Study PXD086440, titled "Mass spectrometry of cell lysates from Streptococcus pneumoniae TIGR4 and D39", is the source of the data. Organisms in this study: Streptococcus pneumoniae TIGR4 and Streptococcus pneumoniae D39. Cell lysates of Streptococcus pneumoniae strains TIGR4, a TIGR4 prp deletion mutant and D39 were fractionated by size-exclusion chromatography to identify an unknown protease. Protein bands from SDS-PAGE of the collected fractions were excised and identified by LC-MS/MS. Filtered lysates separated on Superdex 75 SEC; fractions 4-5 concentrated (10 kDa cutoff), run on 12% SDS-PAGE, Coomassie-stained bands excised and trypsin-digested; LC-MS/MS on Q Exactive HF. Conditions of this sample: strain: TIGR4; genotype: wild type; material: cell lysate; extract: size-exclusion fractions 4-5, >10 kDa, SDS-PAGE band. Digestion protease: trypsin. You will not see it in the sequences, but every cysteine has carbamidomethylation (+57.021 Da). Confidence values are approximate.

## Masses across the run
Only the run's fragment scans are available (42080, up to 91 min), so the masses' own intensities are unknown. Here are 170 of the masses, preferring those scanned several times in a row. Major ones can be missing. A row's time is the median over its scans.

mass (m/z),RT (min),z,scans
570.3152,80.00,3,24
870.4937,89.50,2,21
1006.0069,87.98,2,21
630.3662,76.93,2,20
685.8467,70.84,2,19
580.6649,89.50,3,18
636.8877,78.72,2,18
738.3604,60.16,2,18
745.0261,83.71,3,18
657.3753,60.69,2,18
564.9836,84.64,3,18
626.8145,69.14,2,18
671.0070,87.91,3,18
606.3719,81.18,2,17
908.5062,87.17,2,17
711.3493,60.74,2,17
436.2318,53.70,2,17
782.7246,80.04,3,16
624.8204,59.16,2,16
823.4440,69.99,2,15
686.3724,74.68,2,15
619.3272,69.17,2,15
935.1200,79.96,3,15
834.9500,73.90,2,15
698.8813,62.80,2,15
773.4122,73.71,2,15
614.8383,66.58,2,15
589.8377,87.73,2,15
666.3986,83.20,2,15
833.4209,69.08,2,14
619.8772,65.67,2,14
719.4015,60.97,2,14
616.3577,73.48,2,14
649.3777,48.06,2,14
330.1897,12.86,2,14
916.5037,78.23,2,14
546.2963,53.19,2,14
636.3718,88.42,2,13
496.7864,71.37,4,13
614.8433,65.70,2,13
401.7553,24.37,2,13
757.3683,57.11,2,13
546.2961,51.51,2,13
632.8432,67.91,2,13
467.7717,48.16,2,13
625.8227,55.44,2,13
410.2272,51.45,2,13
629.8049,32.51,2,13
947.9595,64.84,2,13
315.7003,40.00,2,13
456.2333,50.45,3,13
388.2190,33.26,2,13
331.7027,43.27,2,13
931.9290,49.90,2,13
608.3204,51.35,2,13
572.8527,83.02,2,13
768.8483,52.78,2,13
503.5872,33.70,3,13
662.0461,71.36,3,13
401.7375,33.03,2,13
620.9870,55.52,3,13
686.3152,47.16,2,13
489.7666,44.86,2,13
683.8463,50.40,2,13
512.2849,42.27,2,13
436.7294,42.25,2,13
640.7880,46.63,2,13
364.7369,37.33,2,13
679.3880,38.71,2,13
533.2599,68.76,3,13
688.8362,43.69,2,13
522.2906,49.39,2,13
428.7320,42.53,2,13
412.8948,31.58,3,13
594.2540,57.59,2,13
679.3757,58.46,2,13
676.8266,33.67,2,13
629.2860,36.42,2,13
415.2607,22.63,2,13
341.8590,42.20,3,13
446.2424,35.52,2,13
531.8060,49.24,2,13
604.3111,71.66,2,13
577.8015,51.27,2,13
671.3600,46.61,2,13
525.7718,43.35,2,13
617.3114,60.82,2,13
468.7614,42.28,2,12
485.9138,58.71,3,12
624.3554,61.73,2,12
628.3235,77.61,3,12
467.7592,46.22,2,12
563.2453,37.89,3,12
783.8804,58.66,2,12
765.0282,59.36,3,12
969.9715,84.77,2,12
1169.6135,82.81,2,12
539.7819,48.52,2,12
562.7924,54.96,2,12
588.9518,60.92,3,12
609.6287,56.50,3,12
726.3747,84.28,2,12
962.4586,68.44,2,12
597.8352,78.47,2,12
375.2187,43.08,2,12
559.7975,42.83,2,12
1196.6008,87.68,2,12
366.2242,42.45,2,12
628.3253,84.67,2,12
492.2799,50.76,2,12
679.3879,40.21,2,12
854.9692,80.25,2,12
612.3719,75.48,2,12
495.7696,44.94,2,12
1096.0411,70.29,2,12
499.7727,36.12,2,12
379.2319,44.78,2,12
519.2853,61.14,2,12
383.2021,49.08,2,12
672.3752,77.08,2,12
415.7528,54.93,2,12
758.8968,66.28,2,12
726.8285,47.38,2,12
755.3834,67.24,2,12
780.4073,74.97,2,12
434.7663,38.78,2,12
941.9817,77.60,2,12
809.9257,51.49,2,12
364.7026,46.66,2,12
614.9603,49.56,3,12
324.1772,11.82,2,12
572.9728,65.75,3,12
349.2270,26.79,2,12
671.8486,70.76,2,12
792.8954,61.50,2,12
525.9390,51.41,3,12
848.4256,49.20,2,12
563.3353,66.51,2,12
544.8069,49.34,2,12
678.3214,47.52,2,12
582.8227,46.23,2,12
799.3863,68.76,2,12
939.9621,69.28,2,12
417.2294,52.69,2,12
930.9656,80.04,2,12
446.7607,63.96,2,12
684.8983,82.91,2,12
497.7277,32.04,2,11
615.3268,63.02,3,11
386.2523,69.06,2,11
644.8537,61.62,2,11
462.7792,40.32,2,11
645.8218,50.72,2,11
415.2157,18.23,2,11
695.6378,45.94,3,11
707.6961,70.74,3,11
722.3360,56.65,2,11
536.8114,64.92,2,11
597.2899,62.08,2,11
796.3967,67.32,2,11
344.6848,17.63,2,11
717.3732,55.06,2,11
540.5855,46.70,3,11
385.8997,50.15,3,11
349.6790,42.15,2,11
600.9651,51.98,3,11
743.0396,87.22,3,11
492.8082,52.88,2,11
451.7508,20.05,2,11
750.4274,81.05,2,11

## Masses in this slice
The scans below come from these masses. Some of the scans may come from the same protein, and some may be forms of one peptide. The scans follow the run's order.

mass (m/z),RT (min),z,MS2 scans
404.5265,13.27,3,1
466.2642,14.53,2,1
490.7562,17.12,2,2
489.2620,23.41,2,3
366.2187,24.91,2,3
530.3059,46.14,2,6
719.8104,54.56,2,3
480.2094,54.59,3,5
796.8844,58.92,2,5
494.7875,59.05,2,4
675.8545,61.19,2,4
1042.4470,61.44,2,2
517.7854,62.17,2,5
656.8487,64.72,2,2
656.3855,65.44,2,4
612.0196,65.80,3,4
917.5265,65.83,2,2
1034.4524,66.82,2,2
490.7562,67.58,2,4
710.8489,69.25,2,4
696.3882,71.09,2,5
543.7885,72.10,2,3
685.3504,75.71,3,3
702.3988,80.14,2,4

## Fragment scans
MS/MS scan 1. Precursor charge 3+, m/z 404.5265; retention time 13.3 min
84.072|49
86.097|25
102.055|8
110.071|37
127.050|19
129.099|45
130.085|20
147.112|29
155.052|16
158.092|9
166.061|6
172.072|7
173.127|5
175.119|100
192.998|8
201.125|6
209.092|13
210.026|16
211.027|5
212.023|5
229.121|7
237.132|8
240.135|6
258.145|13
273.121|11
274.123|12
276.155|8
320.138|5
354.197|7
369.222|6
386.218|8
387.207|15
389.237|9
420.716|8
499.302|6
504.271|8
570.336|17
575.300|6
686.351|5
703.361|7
Leading candidate: GNEAHQADLEK
Confidence in the match: very high, 99%
Protein: Xaa-Pro dipeptidyl-peptidase (pepX, Q04L26)
Peak labels:
  147.112 y1 +K
  276.155 y2 +E
  389.237 y3 +L
  504.271 y4 +D
  575.300 y5 +A
  703.361 y6 +Q
  420.716 y7++ +H
  172.072 b2 +GN
  130.085 y1-NH3
  258.145 y2-H2O
  273.121 a3
  86.097 imm(L/I)
  102.055 imm(E)
  110.071 imm(H)

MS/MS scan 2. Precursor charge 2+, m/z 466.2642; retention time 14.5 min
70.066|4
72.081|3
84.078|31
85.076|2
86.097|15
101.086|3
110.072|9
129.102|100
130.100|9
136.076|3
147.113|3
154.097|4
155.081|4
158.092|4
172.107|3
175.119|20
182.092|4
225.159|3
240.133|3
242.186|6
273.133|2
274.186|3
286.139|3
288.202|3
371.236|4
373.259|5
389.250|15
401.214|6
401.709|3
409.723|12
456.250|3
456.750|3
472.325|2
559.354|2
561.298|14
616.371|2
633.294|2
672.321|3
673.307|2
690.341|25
Leading candidate: LKEGDTLR
Confidence in the match: very high, 99%
Protein: Xaa-Pro dipeptidyl-peptidase (pepX, Q04L26)
Peak labels:
  175.119 y1 +R
  288.202 y2 +L
  389.250 y3 +T
  561.298 y5 +GD
  690.341 y6 +E
  409.723 y7++ +K
  242.186 b2 +LK
  158.092 y1-NH3
  673.307 y6-NH3
  225.159 b2-NH3
  86.097 imm(L/I)

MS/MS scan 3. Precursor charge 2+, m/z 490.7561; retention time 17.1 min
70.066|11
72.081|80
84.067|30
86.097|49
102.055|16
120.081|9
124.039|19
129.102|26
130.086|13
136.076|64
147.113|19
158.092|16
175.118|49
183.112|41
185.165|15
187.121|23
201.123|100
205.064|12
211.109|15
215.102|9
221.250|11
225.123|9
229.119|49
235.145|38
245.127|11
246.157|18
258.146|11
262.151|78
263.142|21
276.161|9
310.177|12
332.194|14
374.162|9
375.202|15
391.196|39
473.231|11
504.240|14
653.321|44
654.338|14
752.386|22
Leading candidate: EVVYVESR
Confidence in the match: very high, 99%
Protein: Xaa-Pro dipeptidyl-peptidase (pepX, Q04L26)
Peak labels:
  175.118 y1 +R
  262.151 y2 +S
  391.196 y3 +E
  653.321 y5 +YV
  752.386 y6 +V
  229.119 b2 +EV
  158.092 y1-NH3
  245.127 y2-NH3
  374.162 y3-NH3
  211.109 b2-H2O
  310.177 b3-H2O
  473.231 b4-H2O
  102.055 a1
  201.123 a2
  72.081 imm(V)
  136.076 imm(Y)

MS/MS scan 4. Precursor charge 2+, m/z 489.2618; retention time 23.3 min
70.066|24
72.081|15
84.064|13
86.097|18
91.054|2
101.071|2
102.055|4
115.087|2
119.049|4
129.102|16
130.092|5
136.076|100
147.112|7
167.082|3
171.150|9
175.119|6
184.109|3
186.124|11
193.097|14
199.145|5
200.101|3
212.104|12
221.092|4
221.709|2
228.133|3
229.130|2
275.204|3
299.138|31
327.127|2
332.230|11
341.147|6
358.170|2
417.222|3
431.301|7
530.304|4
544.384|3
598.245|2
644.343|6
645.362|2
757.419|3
Leading candidate: GYLNLQNR
Confidence in the match: very high, 99%
Protein: Xaa-Pro dipeptidyl-peptidase (pepX, Q04L26)
Peak labels:
  175.119 y1 +R
  417.222 y3 +QN
  530.304 y4 +L
  644.343 y5 +N
  757.419 y6 +L
  221.092 b2 +GY
  193.097 a2
  228.133 internal LN
  86.097 imm(L/I)
  101.071 imm(Q)
  136.076 imm(Y)

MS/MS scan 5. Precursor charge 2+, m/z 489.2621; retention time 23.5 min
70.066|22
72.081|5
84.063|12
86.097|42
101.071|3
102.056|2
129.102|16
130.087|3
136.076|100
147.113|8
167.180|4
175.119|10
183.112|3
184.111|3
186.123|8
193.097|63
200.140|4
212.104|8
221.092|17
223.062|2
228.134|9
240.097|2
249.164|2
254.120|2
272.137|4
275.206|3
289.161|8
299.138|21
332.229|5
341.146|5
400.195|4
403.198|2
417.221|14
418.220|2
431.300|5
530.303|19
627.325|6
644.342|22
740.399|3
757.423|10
Same precursor as scan 4 and at about the same time. The peaks in common include that scan's b2, y1, y3, y4, y5 and y6.
Leading candidate: GYLNLQNR
Confidence in the match: very high, 99%
Protein: Xaa-Pro dipeptidyl-peptidase (pepX, Q04L26)
Peak labels:
  175.119 y1 +R
  289.161 y2 +N
  417.221 y3 +Q
  530.303 y4 +L
  644.342 y5 +N
  757.423 y6 +L
  221.092 b2 +GY
  272.137 y2-NH3
  400.195 y3-NH3
  627.325 y5-NH3
  740.399 y6-NH3
  193.097 a2
  200.140 internal LN-CO
  228.134 internal LN
  86.097 imm(L/I)
  101.071 imm(Q)
  136.076 imm(Y)

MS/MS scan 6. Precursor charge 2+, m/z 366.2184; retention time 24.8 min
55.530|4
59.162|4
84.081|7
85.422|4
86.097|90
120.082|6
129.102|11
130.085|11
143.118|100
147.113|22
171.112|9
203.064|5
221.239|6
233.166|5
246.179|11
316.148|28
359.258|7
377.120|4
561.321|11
Leading candidate: GLSDLVK
Confidence in the match: high, 95%
Protein: Xaa-Pro dipeptidyl-peptidase (pepX, Q04L26)
Peak labels:
  147.113 y1 +K
  246.179 y2 +V
  359.258 y3 +L
  561.321 y5 +SD
  171.112 b2 +GL
  129.102 y1-H2O
  130.085 y1-NH3
  143.118 a2
  203.064 internal SD
  316.148 internal LSD
  84.081 imm(K-NH3)
  86.097 imm(L/I)

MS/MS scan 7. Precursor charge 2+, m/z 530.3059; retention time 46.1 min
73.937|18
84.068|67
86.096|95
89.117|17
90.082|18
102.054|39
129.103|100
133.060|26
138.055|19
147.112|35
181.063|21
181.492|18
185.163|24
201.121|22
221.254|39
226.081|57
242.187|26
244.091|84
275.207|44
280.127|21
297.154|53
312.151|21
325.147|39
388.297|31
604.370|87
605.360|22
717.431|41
Leading candidate: ENVLSELKK
Confidence in the match: very high, 99%
Protein: Xaa-Pro dipeptidyl-peptidase (pepX, Q04L26)
Peak labels:
  147.112 y1 +K
  275.207 y2 +K
  388.297 y3 +L
  604.370 y5 +SE
  244.091 b2 +EN
  129.103 y1-H2O
  226.081 b2-H2O
  325.147 b3-H2O
  102.054 a1
  201.121 internal LS
  242.187 internal LK
  86.096 imm(L/I)

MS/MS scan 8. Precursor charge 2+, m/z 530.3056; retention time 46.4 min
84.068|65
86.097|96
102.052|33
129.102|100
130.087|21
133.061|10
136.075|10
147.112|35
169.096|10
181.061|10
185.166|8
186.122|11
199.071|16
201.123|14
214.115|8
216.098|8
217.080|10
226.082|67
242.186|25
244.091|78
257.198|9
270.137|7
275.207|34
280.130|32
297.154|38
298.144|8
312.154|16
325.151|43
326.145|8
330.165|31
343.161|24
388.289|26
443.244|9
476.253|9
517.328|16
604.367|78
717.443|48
Same precursor as scan 7 and at about the same time. The peaks in common include scan 7's b2, y1, y2, y3 and y5.
Leading candidate: ENVLSELKK
Confidence in the match: very high, 99%
Protein: Xaa-Pro dipeptidyl-peptidase (pepX, Q04L26)
Peak labels:
  147.112 y1 +K
  275.207 y2 +K
  388.289 y3 +L
  517.328 y4 +E
  604.367 y5 +S
  717.443 y6 +L
  244.091 b2 +EN
  343.161 b3 +V
  129.102 y1-H2O
  130.087 y1-NH3
  257.198 y2-H2O
  226.082 b2-H2O
  325.151 b3-H2O
  216.098 a2
  199.071 internal SE-H2O
  201.123 internal LS
  217.080 internal SE
  242.186 internal LK
  312.154 internal LSE-H2O
  330.165 internal LSE
  86.097 imm(L/I)

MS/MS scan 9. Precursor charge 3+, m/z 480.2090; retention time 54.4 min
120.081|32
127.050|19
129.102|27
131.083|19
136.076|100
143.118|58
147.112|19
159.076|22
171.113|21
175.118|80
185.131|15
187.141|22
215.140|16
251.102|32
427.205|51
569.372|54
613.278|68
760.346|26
Leading candidate: TGDYNQFWHDR
Confidence in the match: very high, 99%
Protein: Xaa-Pro dipeptidyl-peptidase (pepX, Q04L26)
Peak labels:
  175.118 y1 +R
  427.205 y3 +HD
  613.278 y4 +W
  760.346 y5 +F
  159.076 b2 +TG
  131.083 a2
  120.081 imm(F)
  136.076 imm(Y)

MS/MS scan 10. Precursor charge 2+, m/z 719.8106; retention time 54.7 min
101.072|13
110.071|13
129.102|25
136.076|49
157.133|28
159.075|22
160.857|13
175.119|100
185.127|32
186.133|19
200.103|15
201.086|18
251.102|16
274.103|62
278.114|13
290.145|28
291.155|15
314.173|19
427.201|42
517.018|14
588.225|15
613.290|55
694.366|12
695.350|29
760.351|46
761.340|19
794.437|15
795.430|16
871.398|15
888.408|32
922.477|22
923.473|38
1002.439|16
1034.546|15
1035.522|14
Same neutral mass as scan 9, at another charge and at about the same time. Shared peaks include that scan's b2, y1, y3 and y5.
Leading candidate: TGDYNQFWHDR
Confidence in the match: very high, 99%
Protein: Xaa-Pro dipeptidyl-peptidase (pepX, Q04L26)
Peak labels:
  175.119 y1 +R
  290.145 y2 +D
  427.201 y3 +H
  760.351 y5 +FW
  888.408 y6 +Q
  1002.439 y7 +N
  159.075 b2 +TG
  274.103 b3 +D
  278.114 internal YN
  101.072 imm(Q)
  110.071 imm(H)
  136.076 imm(Y)

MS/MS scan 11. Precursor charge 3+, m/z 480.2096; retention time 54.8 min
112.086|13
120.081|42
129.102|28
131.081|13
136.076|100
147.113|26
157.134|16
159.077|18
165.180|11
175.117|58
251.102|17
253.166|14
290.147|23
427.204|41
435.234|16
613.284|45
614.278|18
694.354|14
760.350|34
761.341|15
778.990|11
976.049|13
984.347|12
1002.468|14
The same neutral mass as scan 10, in a different charge state and at about the same time. Recurring here: that scan's b2, y1, y2, y3 and y5.
Leading candidate: TGDYNQFWHDR
Confidence in the match: very high, 99%
Protein: Xaa-Pro dipeptidyl-peptidase (pepX, Q04L26)
Peak labels:
  175.117 y1 +R
  290.147 y2 +D
  427.204 y3 +H
  613.284 y4 +W
  760.350 y5 +F
  1002.468 y7 +NQ
  159.077 b2 +TG
  131.081 a2
  112.086 imm(R-NH3)
  120.081 imm(F)
  136.076 imm(Y)

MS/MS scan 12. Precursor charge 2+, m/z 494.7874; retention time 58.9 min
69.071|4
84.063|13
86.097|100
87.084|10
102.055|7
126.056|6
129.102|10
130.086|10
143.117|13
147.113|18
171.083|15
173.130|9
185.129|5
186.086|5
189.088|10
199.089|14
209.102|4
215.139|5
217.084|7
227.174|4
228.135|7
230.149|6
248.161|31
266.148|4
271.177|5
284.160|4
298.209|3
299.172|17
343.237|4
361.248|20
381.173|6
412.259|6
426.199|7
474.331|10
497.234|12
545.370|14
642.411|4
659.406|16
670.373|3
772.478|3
Leading candidate: ESINALLTK
Confidence in the match: very high, 99%
Protein: Xaa-Pro dipeptidyl-peptidase (pepX, Q04L26)
Peak labels:
  147.113 y1 +K
  248.161 y2 +T
  361.248 y3 +L
  474.331 y4 +L
  545.370 y5 +A
  659.406 y6 +N
  772.478 y7 +I
  217.084 b2 +ES
  129.102 y1-H2O
  130.086 y1-NH3
  230.149 y2-H2O
  343.237 y3-H2O
  426.199 b4-H2O
  497.234 b5-H2O
  102.055 a1
  189.088 a2
  185.129 internal AL
  186.086 internal NA
  215.139 internal LT
  227.174 internal LL
  228.135 internal IN
  299.172 internal INA
  412.259 internal INAL
  86.097 imm(L/I)

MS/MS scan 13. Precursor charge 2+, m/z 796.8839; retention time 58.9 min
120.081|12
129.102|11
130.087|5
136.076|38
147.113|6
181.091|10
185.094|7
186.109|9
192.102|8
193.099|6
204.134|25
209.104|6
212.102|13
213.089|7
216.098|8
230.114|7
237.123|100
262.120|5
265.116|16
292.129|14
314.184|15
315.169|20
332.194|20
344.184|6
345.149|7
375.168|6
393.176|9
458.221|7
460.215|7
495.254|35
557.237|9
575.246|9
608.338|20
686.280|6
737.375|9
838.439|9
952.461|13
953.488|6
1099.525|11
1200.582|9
Leading candidate: TYQTFNTELYQGK
Confidence in the match: very high, 99%
Protein: Xaa-Pro dipeptidyl-peptidase (pepX, Q04L26)
Peak labels:
  147.113 y1 +K
  204.134 y2 +G
  332.194 y3 +Q
  495.254 y4 +Y
  608.338 y5 +L
  737.375 y6 +E
  838.439 y7 +T
  952.461 y8 +N
  1099.525 y9 +F
  1200.582 y10 +T
  265.116 b2 +TY
  393.176 b3 +Q
  129.102 y1-H2O
  130.087 y1-NH3
  314.184 y3-H2O
  315.169 y3-NH3
  375.168 b3-H2O
  237.123 a2
  212.102 internal QT-H2O
  216.098 internal NT
  230.114 internal QT
  262.120 internal FN
  292.129 internal YQ
  458.221 internal NTEL
  120.081 imm(F)
  136.076 imm(Y)

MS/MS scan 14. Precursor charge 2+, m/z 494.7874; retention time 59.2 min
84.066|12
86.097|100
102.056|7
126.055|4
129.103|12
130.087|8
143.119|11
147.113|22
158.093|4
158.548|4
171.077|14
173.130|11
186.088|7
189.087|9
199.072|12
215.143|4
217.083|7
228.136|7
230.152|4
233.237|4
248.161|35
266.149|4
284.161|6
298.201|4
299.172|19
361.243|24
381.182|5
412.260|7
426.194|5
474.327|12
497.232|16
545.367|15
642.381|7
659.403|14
The same precursor as scan 12 and at about the same time. The peaks in common include that scan's b2, y1, y2, y3, y4, y5 and y6.
Leading candidate: ESINALLTK
Confidence in the match: very high, 99%
Protein: Xaa-Pro dipeptidyl-peptidase (pepX, Q04L26)
Peak labels:
  147.113 y1 +K
  248.161 y2 +T
  361.243 y3 +L
  474.327 y4 +L
  545.367 y5 +A
  659.403 y6 +N
  217.083 b2 +ES
  129.103 y1-H2O
  130.087 y1-NH3
  230.152 y2-H2O
  642.381 y6-NH3
  199.072 b2-H2O
  426.194 b4-H2O
  497.232 b5-H2O
  102.056 a1
  189.087 a2
  158.093 internal NA-CO
  186.088 internal NA
  228.136 internal IN
  299.172 internal INA
  86.097 imm(L/I)

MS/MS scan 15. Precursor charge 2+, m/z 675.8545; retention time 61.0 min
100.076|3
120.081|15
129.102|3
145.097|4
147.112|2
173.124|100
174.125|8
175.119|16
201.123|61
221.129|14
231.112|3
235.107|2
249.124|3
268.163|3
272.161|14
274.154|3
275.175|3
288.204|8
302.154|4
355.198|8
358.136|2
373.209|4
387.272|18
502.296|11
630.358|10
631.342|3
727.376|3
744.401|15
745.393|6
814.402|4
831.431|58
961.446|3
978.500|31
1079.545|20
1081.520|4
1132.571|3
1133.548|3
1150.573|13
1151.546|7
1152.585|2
Leading candidate: SLATFSNQDVIR
Confidence in the match: very high, 99%
Protein: Xaa-Pro dipeptidyl-peptidase (pepX, Q04L26)
Peak labels:
  175.119 y1 +R
  288.204 y2 +I
  387.272 y3 +V
  502.296 y4 +D
  630.358 y5 +Q
  744.401 y6 +N
  831.431 y7 +S
  978.500 y8 +F
  1079.545 y9 +T
  201.123 b2 +SL
  272.161 b3 +A
  373.209 b4 +T
  727.376 y6-NH3
  814.402 y7-NH3
  1132.571 y10-H2O
  1133.548 y10-NH3
  355.198 b4-H2O
  221.129 internal TF-CO
  231.112 internal TF-H2O
  235.107 internal FS
  249.124 internal TF
  358.136 internal NQD
  120.081 imm(F)

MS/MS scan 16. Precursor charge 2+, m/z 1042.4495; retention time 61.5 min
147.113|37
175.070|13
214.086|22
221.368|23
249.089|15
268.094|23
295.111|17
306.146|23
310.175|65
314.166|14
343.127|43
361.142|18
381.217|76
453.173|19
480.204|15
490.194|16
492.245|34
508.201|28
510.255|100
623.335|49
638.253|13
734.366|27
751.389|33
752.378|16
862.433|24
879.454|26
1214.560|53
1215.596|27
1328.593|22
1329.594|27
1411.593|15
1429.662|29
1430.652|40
Leading candidate: DSTGFM(ox)TNGDYQQIEAYK
Confidence in the match: very high, 99%
Protein: Xaa-Pro dipeptidyl-peptidase (pepX, Q04L26)
Peak labels:
  147.113 y1 +K
  310.175 y2 +Y
  381.217 y3 +A
  510.255 y4 +E
  623.335 y5 +I
  751.389 y6 +Q
  879.454 y7 +Q
  1214.560 y10 +GDY
  1328.593 y11 +N
  1429.662 y12 +T
  361.142 b4
  508.201 b5 +F
  492.245 y4-H2O
  734.366 y6-NH3
  862.433 y7-NH3
  343.127 b4-H2O
  490.194 b5-H2O
  175.070 a2
  480.204 a5
  249.089 internal M(ox)T
  295.111 internal FM(ox)
  306.146 internal TGF
  1329.594 y11 isotope

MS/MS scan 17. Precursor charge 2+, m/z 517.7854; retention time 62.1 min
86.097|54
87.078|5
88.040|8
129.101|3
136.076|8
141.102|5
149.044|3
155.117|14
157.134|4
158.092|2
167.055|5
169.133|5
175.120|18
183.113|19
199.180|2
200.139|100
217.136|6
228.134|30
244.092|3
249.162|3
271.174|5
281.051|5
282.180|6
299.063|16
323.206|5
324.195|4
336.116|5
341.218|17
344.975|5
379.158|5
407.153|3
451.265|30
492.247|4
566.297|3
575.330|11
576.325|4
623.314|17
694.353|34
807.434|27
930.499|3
Leading candidate: NLLAGDYIR
Confidence in the match: very high, 99%
Protein: Xaa-Pro dipeptidyl-peptidase (pepX, Q04L26)
Peak labels:
  175.120 y1 +R
  451.265 y3 +YI
  566.297 y4 +D
  623.314 y5 +G
  694.353 y6 +A
  807.434 y7 +L
  228.134 b2 +NL
  341.218 b3 +L
  158.092 y1-NH3
  271.174 y2-NH3
  323.206 b3-H2O
  324.195 b3-NH3
  200.139 a2
  244.092 internal AGD
  407.153 internal AGDY
  86.097 imm(L/I)
  88.040 imm(D)
  136.076 imm(Y)

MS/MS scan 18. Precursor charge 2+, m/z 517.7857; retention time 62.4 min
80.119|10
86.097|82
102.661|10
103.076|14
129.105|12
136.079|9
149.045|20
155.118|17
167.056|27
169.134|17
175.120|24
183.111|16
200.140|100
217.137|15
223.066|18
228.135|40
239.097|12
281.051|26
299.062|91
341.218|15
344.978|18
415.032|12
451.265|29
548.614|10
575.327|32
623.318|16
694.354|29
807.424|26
The same precursor as scan 17 and at about the same time. The peaks in common include that scan's b2, b3, y1, y3, y5, y6 and y7.
Leading candidate: NLLAGDYIR
Confidence in the match: very high, 99%
Protein: Xaa-Pro dipeptidyl-peptidase (pepX, Q04L26)
Peak labels:
  175.120 y1 +R
  451.265 y3 +YI
  623.318 y5 +GD
  694.354 y6 +A
  807.424 y7 +L
  228.135 b2 +NL
  341.218 b3 +L
  200.140 a2
  86.097 imm(L/I)

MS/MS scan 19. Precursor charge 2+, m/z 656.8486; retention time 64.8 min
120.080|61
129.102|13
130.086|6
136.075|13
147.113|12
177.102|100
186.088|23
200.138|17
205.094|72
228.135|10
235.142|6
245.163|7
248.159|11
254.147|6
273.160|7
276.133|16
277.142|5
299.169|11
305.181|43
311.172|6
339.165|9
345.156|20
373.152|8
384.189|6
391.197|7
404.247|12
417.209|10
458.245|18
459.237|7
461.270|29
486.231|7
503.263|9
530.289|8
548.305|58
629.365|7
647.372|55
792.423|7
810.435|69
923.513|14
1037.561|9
Leading candidate: GFANLYVSGVGTK
Confidence in the match: very high, 99%
Protein: Xaa-Pro dipeptidyl-peptidase (pepX, Q04L26)
Peak labels:
  147.113 y1 +K
  248.159 y2 +T
  305.181 y3 +G
  404.247 y4 +V
  461.270 y5 +G
  548.305 y6 +S
  647.372 y7 +V
  810.435 y8 +Y
  923.513 y9 +L
  1037.561 y10 +N
  205.094 b2 +GF
  276.133 b3 +A
  503.263 b5 +NL
  129.102 y1-H2O
  130.086 y1-NH3
  530.289 y6-H2O
  629.365 y7-H2O
  792.423 y8-H2O
  373.152 b4-NH3
  486.231 b5-NH3
  177.102 a2
  186.088 internal AN
  200.138 internal NL-CO
  228.135 internal NL
  299.169 internal ANL
  391.197 internal NLY
  120.080 imm(F)
  136.075 imm(Y)

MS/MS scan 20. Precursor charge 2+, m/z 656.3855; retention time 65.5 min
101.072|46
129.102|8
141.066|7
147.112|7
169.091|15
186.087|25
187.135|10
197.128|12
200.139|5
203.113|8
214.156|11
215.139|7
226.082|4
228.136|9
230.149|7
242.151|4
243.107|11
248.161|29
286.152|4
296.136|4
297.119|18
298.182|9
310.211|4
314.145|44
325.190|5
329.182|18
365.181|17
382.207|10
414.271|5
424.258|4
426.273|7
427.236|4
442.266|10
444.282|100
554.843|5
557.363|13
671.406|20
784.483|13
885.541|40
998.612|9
Leading candidate: ANQITINLPVTK
Confidence in the match: very high, 99%
Protein: Xaa-Pro dipeptidyl-peptidase (pepX, Q04L26)
Peak labels:
  147.112 y1 +K
  248.161 y2 +T
  444.282 y4 +PV
  557.363 y5 +L
  671.406 y6 +N
  784.483 y7 +I
  885.541 y8 +T
  998.612 y9 +I
  186.087 b2 +AN
  314.145 b3 +Q
  427.236 b4 +I
  129.102 y1-H2O
  230.149 y2-H2O
  426.273 y4-H2O
  554.843 y10-H2O++
  296.136 b3-H2O
  297.119 b3-NH3
  286.152 a3
  197.128 internal PV
  200.139 internal IN-CO
  214.156 internal QI-CO
  215.139 internal IT
  228.136 internal IN
  242.151 internal QI
  243.107 internal NQ
  310.211 internal LPV
  329.182 internal TIN
  424.258 internal NLPV
  442.266 internal ITIN
  101.072 imm(Q)

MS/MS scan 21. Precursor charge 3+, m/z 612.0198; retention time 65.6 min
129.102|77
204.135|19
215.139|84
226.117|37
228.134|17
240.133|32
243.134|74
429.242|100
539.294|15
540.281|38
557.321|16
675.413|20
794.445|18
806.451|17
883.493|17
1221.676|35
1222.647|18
Leading candidate: IELEKPQLNLVQPQGK
Confidence in the match: high, 90%
Protein: Xaa-Pro dipeptidyl-peptidase (pepX, Q04L26)
Peak labels:
  204.135 y2 +GK
  429.242 y4 +PQ
  883.493 y8
  1221.676 y11 +PQL
  243.134 b2 +IE
  129.102 y1-H2O
  540.281 y5-NH3
  215.139 a2
  226.117 internal PQ
  228.134 internal LN

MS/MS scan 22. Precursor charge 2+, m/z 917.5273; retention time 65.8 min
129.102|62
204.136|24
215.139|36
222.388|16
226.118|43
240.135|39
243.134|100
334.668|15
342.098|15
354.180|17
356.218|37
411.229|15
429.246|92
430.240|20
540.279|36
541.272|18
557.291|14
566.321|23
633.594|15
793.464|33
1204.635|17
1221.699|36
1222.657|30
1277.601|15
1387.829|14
Same neutral mass as scan 21, in a different charge state and at about the same time. Recurring here: that scan's b2, y2, y4 and y11.
Leading candidate: IELEKPQLNLVQPQGK
Confidence in the match: high, 90%
Protein: Xaa-Pro dipeptidyl-peptidase (pepX, Q04L26)
Peak labels:
  204.136 y2 +GK
  429.246 y4 +PQ
  1221.699 y11
  243.134 b2 +IE
  356.218 b3 +L
  129.102 y1-H2O
  540.279 y5-NH3
  215.139 a2
  226.118 internal PQ
  354.180 internal QPQ

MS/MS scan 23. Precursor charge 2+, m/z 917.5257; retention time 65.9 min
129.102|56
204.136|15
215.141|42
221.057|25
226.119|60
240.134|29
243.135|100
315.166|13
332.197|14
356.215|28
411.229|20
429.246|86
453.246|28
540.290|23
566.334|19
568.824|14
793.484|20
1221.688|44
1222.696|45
Same neutral mass as scan 21, in a different charge state and at about the same time. The peaks in common include scan 21's b2, y2, y4 and y11.
Leading candidate: IELEKPQLNLVQPQGK
Confidence in the match: high, 90%
Protein: Xaa-Pro dipeptidyl-peptidase (pepX, Q04L26)
Peak labels:
  204.136 y2 +GK
  332.197 y3 +Q
  429.246 y4 +P
  1221.688 y11
  243.135 b2 +IE
  356.215 b3 +L
  129.102 y1-H2O
  315.166 y3-NH3
  215.141 a2
  226.119 internal PQ
  453.246 internal PQLN
  566.334 internal PQLNL
  1222.696 y11 isotope

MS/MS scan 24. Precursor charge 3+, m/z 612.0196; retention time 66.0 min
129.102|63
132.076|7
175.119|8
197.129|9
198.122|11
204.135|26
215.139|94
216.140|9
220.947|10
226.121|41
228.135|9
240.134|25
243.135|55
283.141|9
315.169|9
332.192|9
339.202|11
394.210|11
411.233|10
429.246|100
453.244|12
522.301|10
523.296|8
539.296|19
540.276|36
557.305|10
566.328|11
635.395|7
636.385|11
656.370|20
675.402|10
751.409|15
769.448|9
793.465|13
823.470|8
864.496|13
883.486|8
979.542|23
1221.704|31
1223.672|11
Same neutral mass as scan 23, at another charge and at about the same time. Shared peaks include scan 23's b2, y2, y3, y4 and y11.
Leading candidate: IELEKPQLNLVQPQGK
Confidence in the match: very high, 99%
Protein: Xaa-Pro dipeptidyl-peptidase (pepX, Q04L26)
Peak labels:
  204.135 y2 +GK
  332.192 y3 +Q
  429.246 y4 +P
  557.305 y5 +Q
  656.370 y6 +V
  769.448 y7 +L
  883.486 y8 +N
  1221.704 y11 +PQL
  675.402 y12++ +K
  243.135 b2 +IE
  129.102 y1-H2O
  315.169 y3-NH3
  411.233 y4-H2O
  540.276 y5-NH3
  979.542 y9-NH3
  215.139 a2
  198.122 internal PQ-CO
  226.121 internal PQ
  228.135 internal LN
  283.141 internal PQG
  339.202 internal PQL
  453.244 internal PQLN
  566.328 internal PQLNL

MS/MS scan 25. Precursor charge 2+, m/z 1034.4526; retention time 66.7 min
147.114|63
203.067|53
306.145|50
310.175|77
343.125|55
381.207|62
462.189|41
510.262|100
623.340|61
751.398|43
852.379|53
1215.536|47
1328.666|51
Relative to scan 16, the neutral mass is about 15.99 Da lighter. Shared peaks include that scan's y1, y2, y3, y4, y5 and y6.
Leading candidate: DSTGFMTNGDYQQIEAYK
Confidence in the match: high, 90%
Protein: Xaa-Pro dipeptidyl-peptidase (pepX, Q04L26)
Peak labels:
  147.114 y1 +K
  310.175 y2 +Y
  381.207 y3 +A
  510.262 y4 +E
  623.340 y5 +I
  751.398 y6 +Q
  203.067 b2 +DS
  343.125 b4-H2O
  306.145 internal TGF

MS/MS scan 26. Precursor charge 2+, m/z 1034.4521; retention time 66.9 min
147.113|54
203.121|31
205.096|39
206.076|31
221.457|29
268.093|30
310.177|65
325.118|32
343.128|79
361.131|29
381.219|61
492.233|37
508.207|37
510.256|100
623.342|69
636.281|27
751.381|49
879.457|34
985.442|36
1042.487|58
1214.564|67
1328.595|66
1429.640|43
The same precursor as scan 25 and at about the same time. Shared peaks include that scan's y1, y2, y4 and y5.
Leading candidate: DSTGFMTNGDYQQIEAYK
Confidence in the match: very high, 99%
Protein: Xaa-Pro dipeptidyl-peptidase (pepX, Q04L26)
Peak labels:
  147.113 y1 +K
  310.177 y2 +Y
  381.219 y3 +A
  510.256 y4 +E
  623.342 y5 +I
  879.457 y7 +QQ
  1214.564 y10 +GDY
  1328.595 y11 +N
  1429.640 y12 +T
  361.131 b4
  508.207 b5 +F
  343.128 b4-H2O
  205.096 internal GF

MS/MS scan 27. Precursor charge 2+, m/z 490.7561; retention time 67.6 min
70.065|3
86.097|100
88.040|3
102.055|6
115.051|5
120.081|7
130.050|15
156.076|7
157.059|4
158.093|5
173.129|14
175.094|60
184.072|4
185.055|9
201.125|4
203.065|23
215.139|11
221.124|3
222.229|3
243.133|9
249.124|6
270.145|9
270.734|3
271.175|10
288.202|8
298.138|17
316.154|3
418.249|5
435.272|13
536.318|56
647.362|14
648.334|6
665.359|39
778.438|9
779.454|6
Leading candidate: DSLETFLR
Confidence in the match: very high, 99%
Protein: Xaa-Pro dipeptidyl-peptidase (pepX, Q04L26)
Peak labels:
  288.202 y2 +LR
  435.272 y3 +F
  536.318 y4 +T
  665.359 y5 +E
  778.438 y6 +L
  203.065 b2 +DS
  316.154 b3 +L
  158.093 y1-NH3
  271.175 y2-NH3
  418.249 y3-NH3
  648.334 y5-NH3
  185.055 b2-H2O
  298.138 b3-H2O
  88.040 a1
  173.129 internal SL-CO
  201.125 internal SL
  215.139 internal LE-CO
  243.133 internal LE
  249.124 internal TF
  86.097 imm(L/I)
  102.055 imm(E)
  120.081 imm(F)

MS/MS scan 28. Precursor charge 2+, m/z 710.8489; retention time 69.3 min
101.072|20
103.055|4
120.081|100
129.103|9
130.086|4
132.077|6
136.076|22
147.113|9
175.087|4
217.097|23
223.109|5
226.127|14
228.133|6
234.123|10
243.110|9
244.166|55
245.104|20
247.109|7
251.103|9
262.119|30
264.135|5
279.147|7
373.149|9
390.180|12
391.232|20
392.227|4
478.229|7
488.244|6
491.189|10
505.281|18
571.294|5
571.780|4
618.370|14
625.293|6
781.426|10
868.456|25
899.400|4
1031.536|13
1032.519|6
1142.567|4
Leading candidate: FNQYSYINFPK
Confidence in the match: very high, 99%
Protein: Xaa-Pro dipeptidyl-peptidase (pepX, Q04L26)
Peak labels:
  147.113 y1 +K
  244.166 y2 +P
  391.232 y3 +F
  505.281 y4 +N
  618.370 y5 +I
  781.426 y6 +Y
  868.456 y7 +S
  1031.536 y8 +Y
  262.119 b2 +FN
  390.180 b3 +Q
  129.103 y1-H2O
  130.086 y1-NH3
  488.244 y4-NH3
  1142.567 y9-NH3
  571.294 y9-H2O++
  571.780 y9-NH3++
  373.149 b3-NH3
  899.400 b7-NH3
  234.123 a2
  223.109 internal YS-CO
  228.133 internal IN
  243.110 internal NQ
  251.103 internal YS
  478.229 internal SYIN
  101.072 imm(Q)
  120.081 imm(F)
  136.076 imm(Y)

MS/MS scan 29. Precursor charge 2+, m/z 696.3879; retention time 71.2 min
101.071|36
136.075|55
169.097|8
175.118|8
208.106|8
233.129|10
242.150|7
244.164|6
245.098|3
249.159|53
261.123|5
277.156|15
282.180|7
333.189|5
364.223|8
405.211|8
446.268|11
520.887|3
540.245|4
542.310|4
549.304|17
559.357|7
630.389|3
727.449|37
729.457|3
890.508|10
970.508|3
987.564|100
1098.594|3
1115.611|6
Leading candidate: YLQPYPAILSAR
Confidence in the match: very high, 99%
Protein: Xaa-Pro dipeptidyl-peptidase (pepX, Q04L26)
Peak labels:
  175.118 y1 +R
  333.189 y3 +SA
  446.268 y4 +L
  559.357 y5 +I
  630.389 y6 +A
  727.449 y7 +P
  364.223 y7++
  890.508 y8 +Y
  987.564 y9 +P
  1115.611 y10 +Q
  277.156 b2 +YL
  405.211 b3 +Q
  1098.594 y10-NH3
  549.304 y10-H2O++
  249.159 a2
  169.097 internal PA
  233.129 internal PY-CO
  242.150 internal LQ
  261.123 internal PY
  282.180 internal PAI
  101.071 imm(Q)
  136.075 imm(Y)

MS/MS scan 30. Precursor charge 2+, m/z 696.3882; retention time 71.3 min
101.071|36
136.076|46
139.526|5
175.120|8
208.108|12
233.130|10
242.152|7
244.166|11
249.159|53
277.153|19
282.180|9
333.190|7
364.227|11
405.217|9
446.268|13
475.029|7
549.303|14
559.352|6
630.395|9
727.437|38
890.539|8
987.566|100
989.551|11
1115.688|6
The same precursor as scan 29 and at about the same time. Shared peaks include scan 29's y1, y3, y4, y5, y6, y7, y7++ and y9.
Leading candidate: YLQPYPAILSAR
Confidence in the match: very high, 99%
Protein: Xaa-Pro dipeptidyl-peptidase (pepX, Q04L26)
Peak labels:
  175.120 y1 +R
  333.190 y3 +SA
  446.268 y4 +L
  559.352 y5 +I
  630.395 y6 +A
  727.437 y7 +P
  364.227 y7++
  987.566 y9 +PY
  277.153 b2 +YL
  405.217 b3 +Q
  549.303 y10-H2O++
  249.159 a2
  242.152 internal LQ
  282.180 internal PAI
  101.071 imm(Q)
  136.076 imm(Y)

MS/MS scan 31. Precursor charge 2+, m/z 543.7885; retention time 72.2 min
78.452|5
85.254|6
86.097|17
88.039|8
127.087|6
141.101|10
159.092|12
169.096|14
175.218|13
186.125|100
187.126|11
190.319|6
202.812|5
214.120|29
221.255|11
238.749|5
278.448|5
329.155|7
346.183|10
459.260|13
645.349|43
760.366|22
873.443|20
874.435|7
Leading candidate: NVIDWLNGR
Confidence in the match: very high, 99%
Protein: Xaa-Pro dipeptidyl-peptidase (pepX, Q04L26)
Peak labels:
  346.183 y3 +NGR
  459.260 y4 +L
  645.349 y5 +W
  760.366 y6 +D
  873.443 y7 +I
  214.120 b2 +NV
  329.155 y3-NH3
  186.125 a2
  86.097 imm(L/I)
  88.039 imm(D)
  159.092 imm(W)

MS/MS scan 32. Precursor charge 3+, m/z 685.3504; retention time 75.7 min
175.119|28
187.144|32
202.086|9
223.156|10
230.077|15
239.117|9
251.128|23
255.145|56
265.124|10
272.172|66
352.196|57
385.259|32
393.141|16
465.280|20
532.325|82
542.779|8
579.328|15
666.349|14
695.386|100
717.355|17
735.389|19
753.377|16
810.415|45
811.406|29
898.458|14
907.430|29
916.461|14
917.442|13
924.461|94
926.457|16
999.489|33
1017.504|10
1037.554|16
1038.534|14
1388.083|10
Leading candidate: LTHINSSYTLNDYFLPR
Confidence in the match: very high, 99%
Protein: Xaa-Pro dipeptidyl-peptidase (pepX, Q04L26)
Peak labels:
  175.119 y1 +R
  272.172 y2 +P
  385.259 y3 +L
  532.325 y4 +F
  695.386 y5 +Y
  810.415 y6 +D
  924.461 y7 +N
  1037.554 y8 +L
  352.196 b3 +LTH
  465.280 b4 +I
  579.328 b5 +N
  666.349 b6 +S
  753.377 b7 +S
  916.461 b8 +Y
  1017.504 b9 +T
  255.145 y2-NH3
  907.430 y7-NH3
  735.389 b7-H2O
  898.458 b8-H2O
  999.489 b9-H2O
  187.144 a2
  230.077 internal ND
  393.141 internal NDY

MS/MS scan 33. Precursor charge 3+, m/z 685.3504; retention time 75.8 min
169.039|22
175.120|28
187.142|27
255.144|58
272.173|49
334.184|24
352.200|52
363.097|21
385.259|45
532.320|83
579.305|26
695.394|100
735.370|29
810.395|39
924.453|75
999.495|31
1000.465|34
Same precursor as scan 32 and at about the same time. The peaks in common include that scan's b3, y1, y2, y3, y4, y5 and y7.
Leading candidate: LTHINSSYTLNDYFLPR
Confidence in the match: high, 90%
Protein: Xaa-Pro dipeptidyl-peptidase (pepX, Q04L26)
Peak labels:
  175.120 y1 +R
  272.173 y2 +P
  385.259 y3 +L
  532.320 y4 +F
  695.394 y5 +Y
  924.453 y7 +ND
  352.200 b3 +LTH
  255.144 y2-NH3
  334.184 b3-H2O
  735.370 b7-H2O
  999.495 b9-H2O
  1000.465 b9-NH3
  187.142 a2

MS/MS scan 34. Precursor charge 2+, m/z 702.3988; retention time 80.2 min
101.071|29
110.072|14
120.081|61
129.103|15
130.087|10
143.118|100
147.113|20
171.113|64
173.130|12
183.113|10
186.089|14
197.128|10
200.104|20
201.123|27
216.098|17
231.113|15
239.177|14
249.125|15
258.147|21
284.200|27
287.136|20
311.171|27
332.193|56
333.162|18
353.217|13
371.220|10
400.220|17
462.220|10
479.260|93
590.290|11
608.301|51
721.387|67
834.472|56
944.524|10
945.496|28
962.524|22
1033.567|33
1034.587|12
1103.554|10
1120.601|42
Leading candidate: GLLSAQLLEFGQK
Confidence in the match: very high, 99%
Protein: Xaa-Pro dipeptidyl-peptidase (pepX, Q04L26)
Peak labels:
  147.113 y1 +K
  332.193 y3 +GQ
  479.260 y4 +F
  608.301 y5 +E
  721.387 y6 +L
  834.472 y7 +L
  962.524 y8 +Q
  1033.567 y9 +A
  1120.601 y10 +S
  171.113 b2 +GL
  284.200 b3 +L
  129.103 y1-H2O
  130.087 y1-NH3
  258.147 y2-NH3
  590.290 y5-H2O
  944.524 y8-H2O
  945.496 y8-NH3
  353.217 b4-H2O
  143.118 a2
  173.130 internal LS-CO
  183.113 internal LS-H2O
  186.089 internal GQ
  200.104 internal AQ
  201.123 internal LS
  287.136 internal SAQ
  400.220 internal LSAQ
  101.071 imm(Q)
  120.081 imm(F)

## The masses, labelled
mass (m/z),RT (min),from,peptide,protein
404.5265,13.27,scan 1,GNEAHQADLEK,pepX
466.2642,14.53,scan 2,LKEGDTLR,pepX
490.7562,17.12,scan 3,EVVYVESR,pepX
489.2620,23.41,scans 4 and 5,GYLNLQNR,pepX
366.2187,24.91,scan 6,GLSDLVK,pepX
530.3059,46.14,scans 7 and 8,ENVLSELKK,pepX
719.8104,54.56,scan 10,TGDYNQFWHDR,pepX
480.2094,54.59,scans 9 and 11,TGDYNQFWHDR,pepX
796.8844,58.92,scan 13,TYQTFNTELYQGK,pepX
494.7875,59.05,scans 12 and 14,ESINALLTK,pepX
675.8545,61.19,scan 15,SLATFSNQDVIR,pepX
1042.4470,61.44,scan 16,DSTGFM(ox)TNGDYQQIEAYK,pepX
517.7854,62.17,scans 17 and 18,NLLAGDYIR,pepX
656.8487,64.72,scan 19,GFANLYVSGVGTK,pepX
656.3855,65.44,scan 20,ANQITINLPVTK,pepX
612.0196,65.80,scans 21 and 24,IELEKPQLNLVQPQGK,pepX
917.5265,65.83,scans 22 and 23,IELEKPQLNLVQPQGK,pepX
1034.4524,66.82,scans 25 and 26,DSTGFMTNGDYQQIEAYK,pepX
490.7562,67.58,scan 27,DSLETFLR,pepX
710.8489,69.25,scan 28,FNQYSYINFPK,pepX
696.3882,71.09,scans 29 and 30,YLQPYPAILSAR,pepX
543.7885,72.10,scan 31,NVIDWLNGR,pepX
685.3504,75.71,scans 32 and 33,LTHINSSYTLNDYFLPR,pepX
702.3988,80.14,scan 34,GLLSAQLLEFGQK,pepX

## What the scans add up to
- Scans 1, 2, 3, 4, 5, 6, 7, 8, 9, 10, 11, 12, 13, 14, 15, 16, 17, 18, 19, 20, 21, 22, 23, 24, 25, 26, 27, 28, 29, 30, 31, 32, 33 and 34: 21 peptides of Xaa-Pro dipeptidyl-peptidase (pepX, Q04L26). These scans cover residues 3-22, 35-42, 157-176, 183-189, 238-253, 264-320, 409-428, 437-447, 511-519, 583-607, 628-640, 642-653, 682-689 and 717-724 of its 757 residues.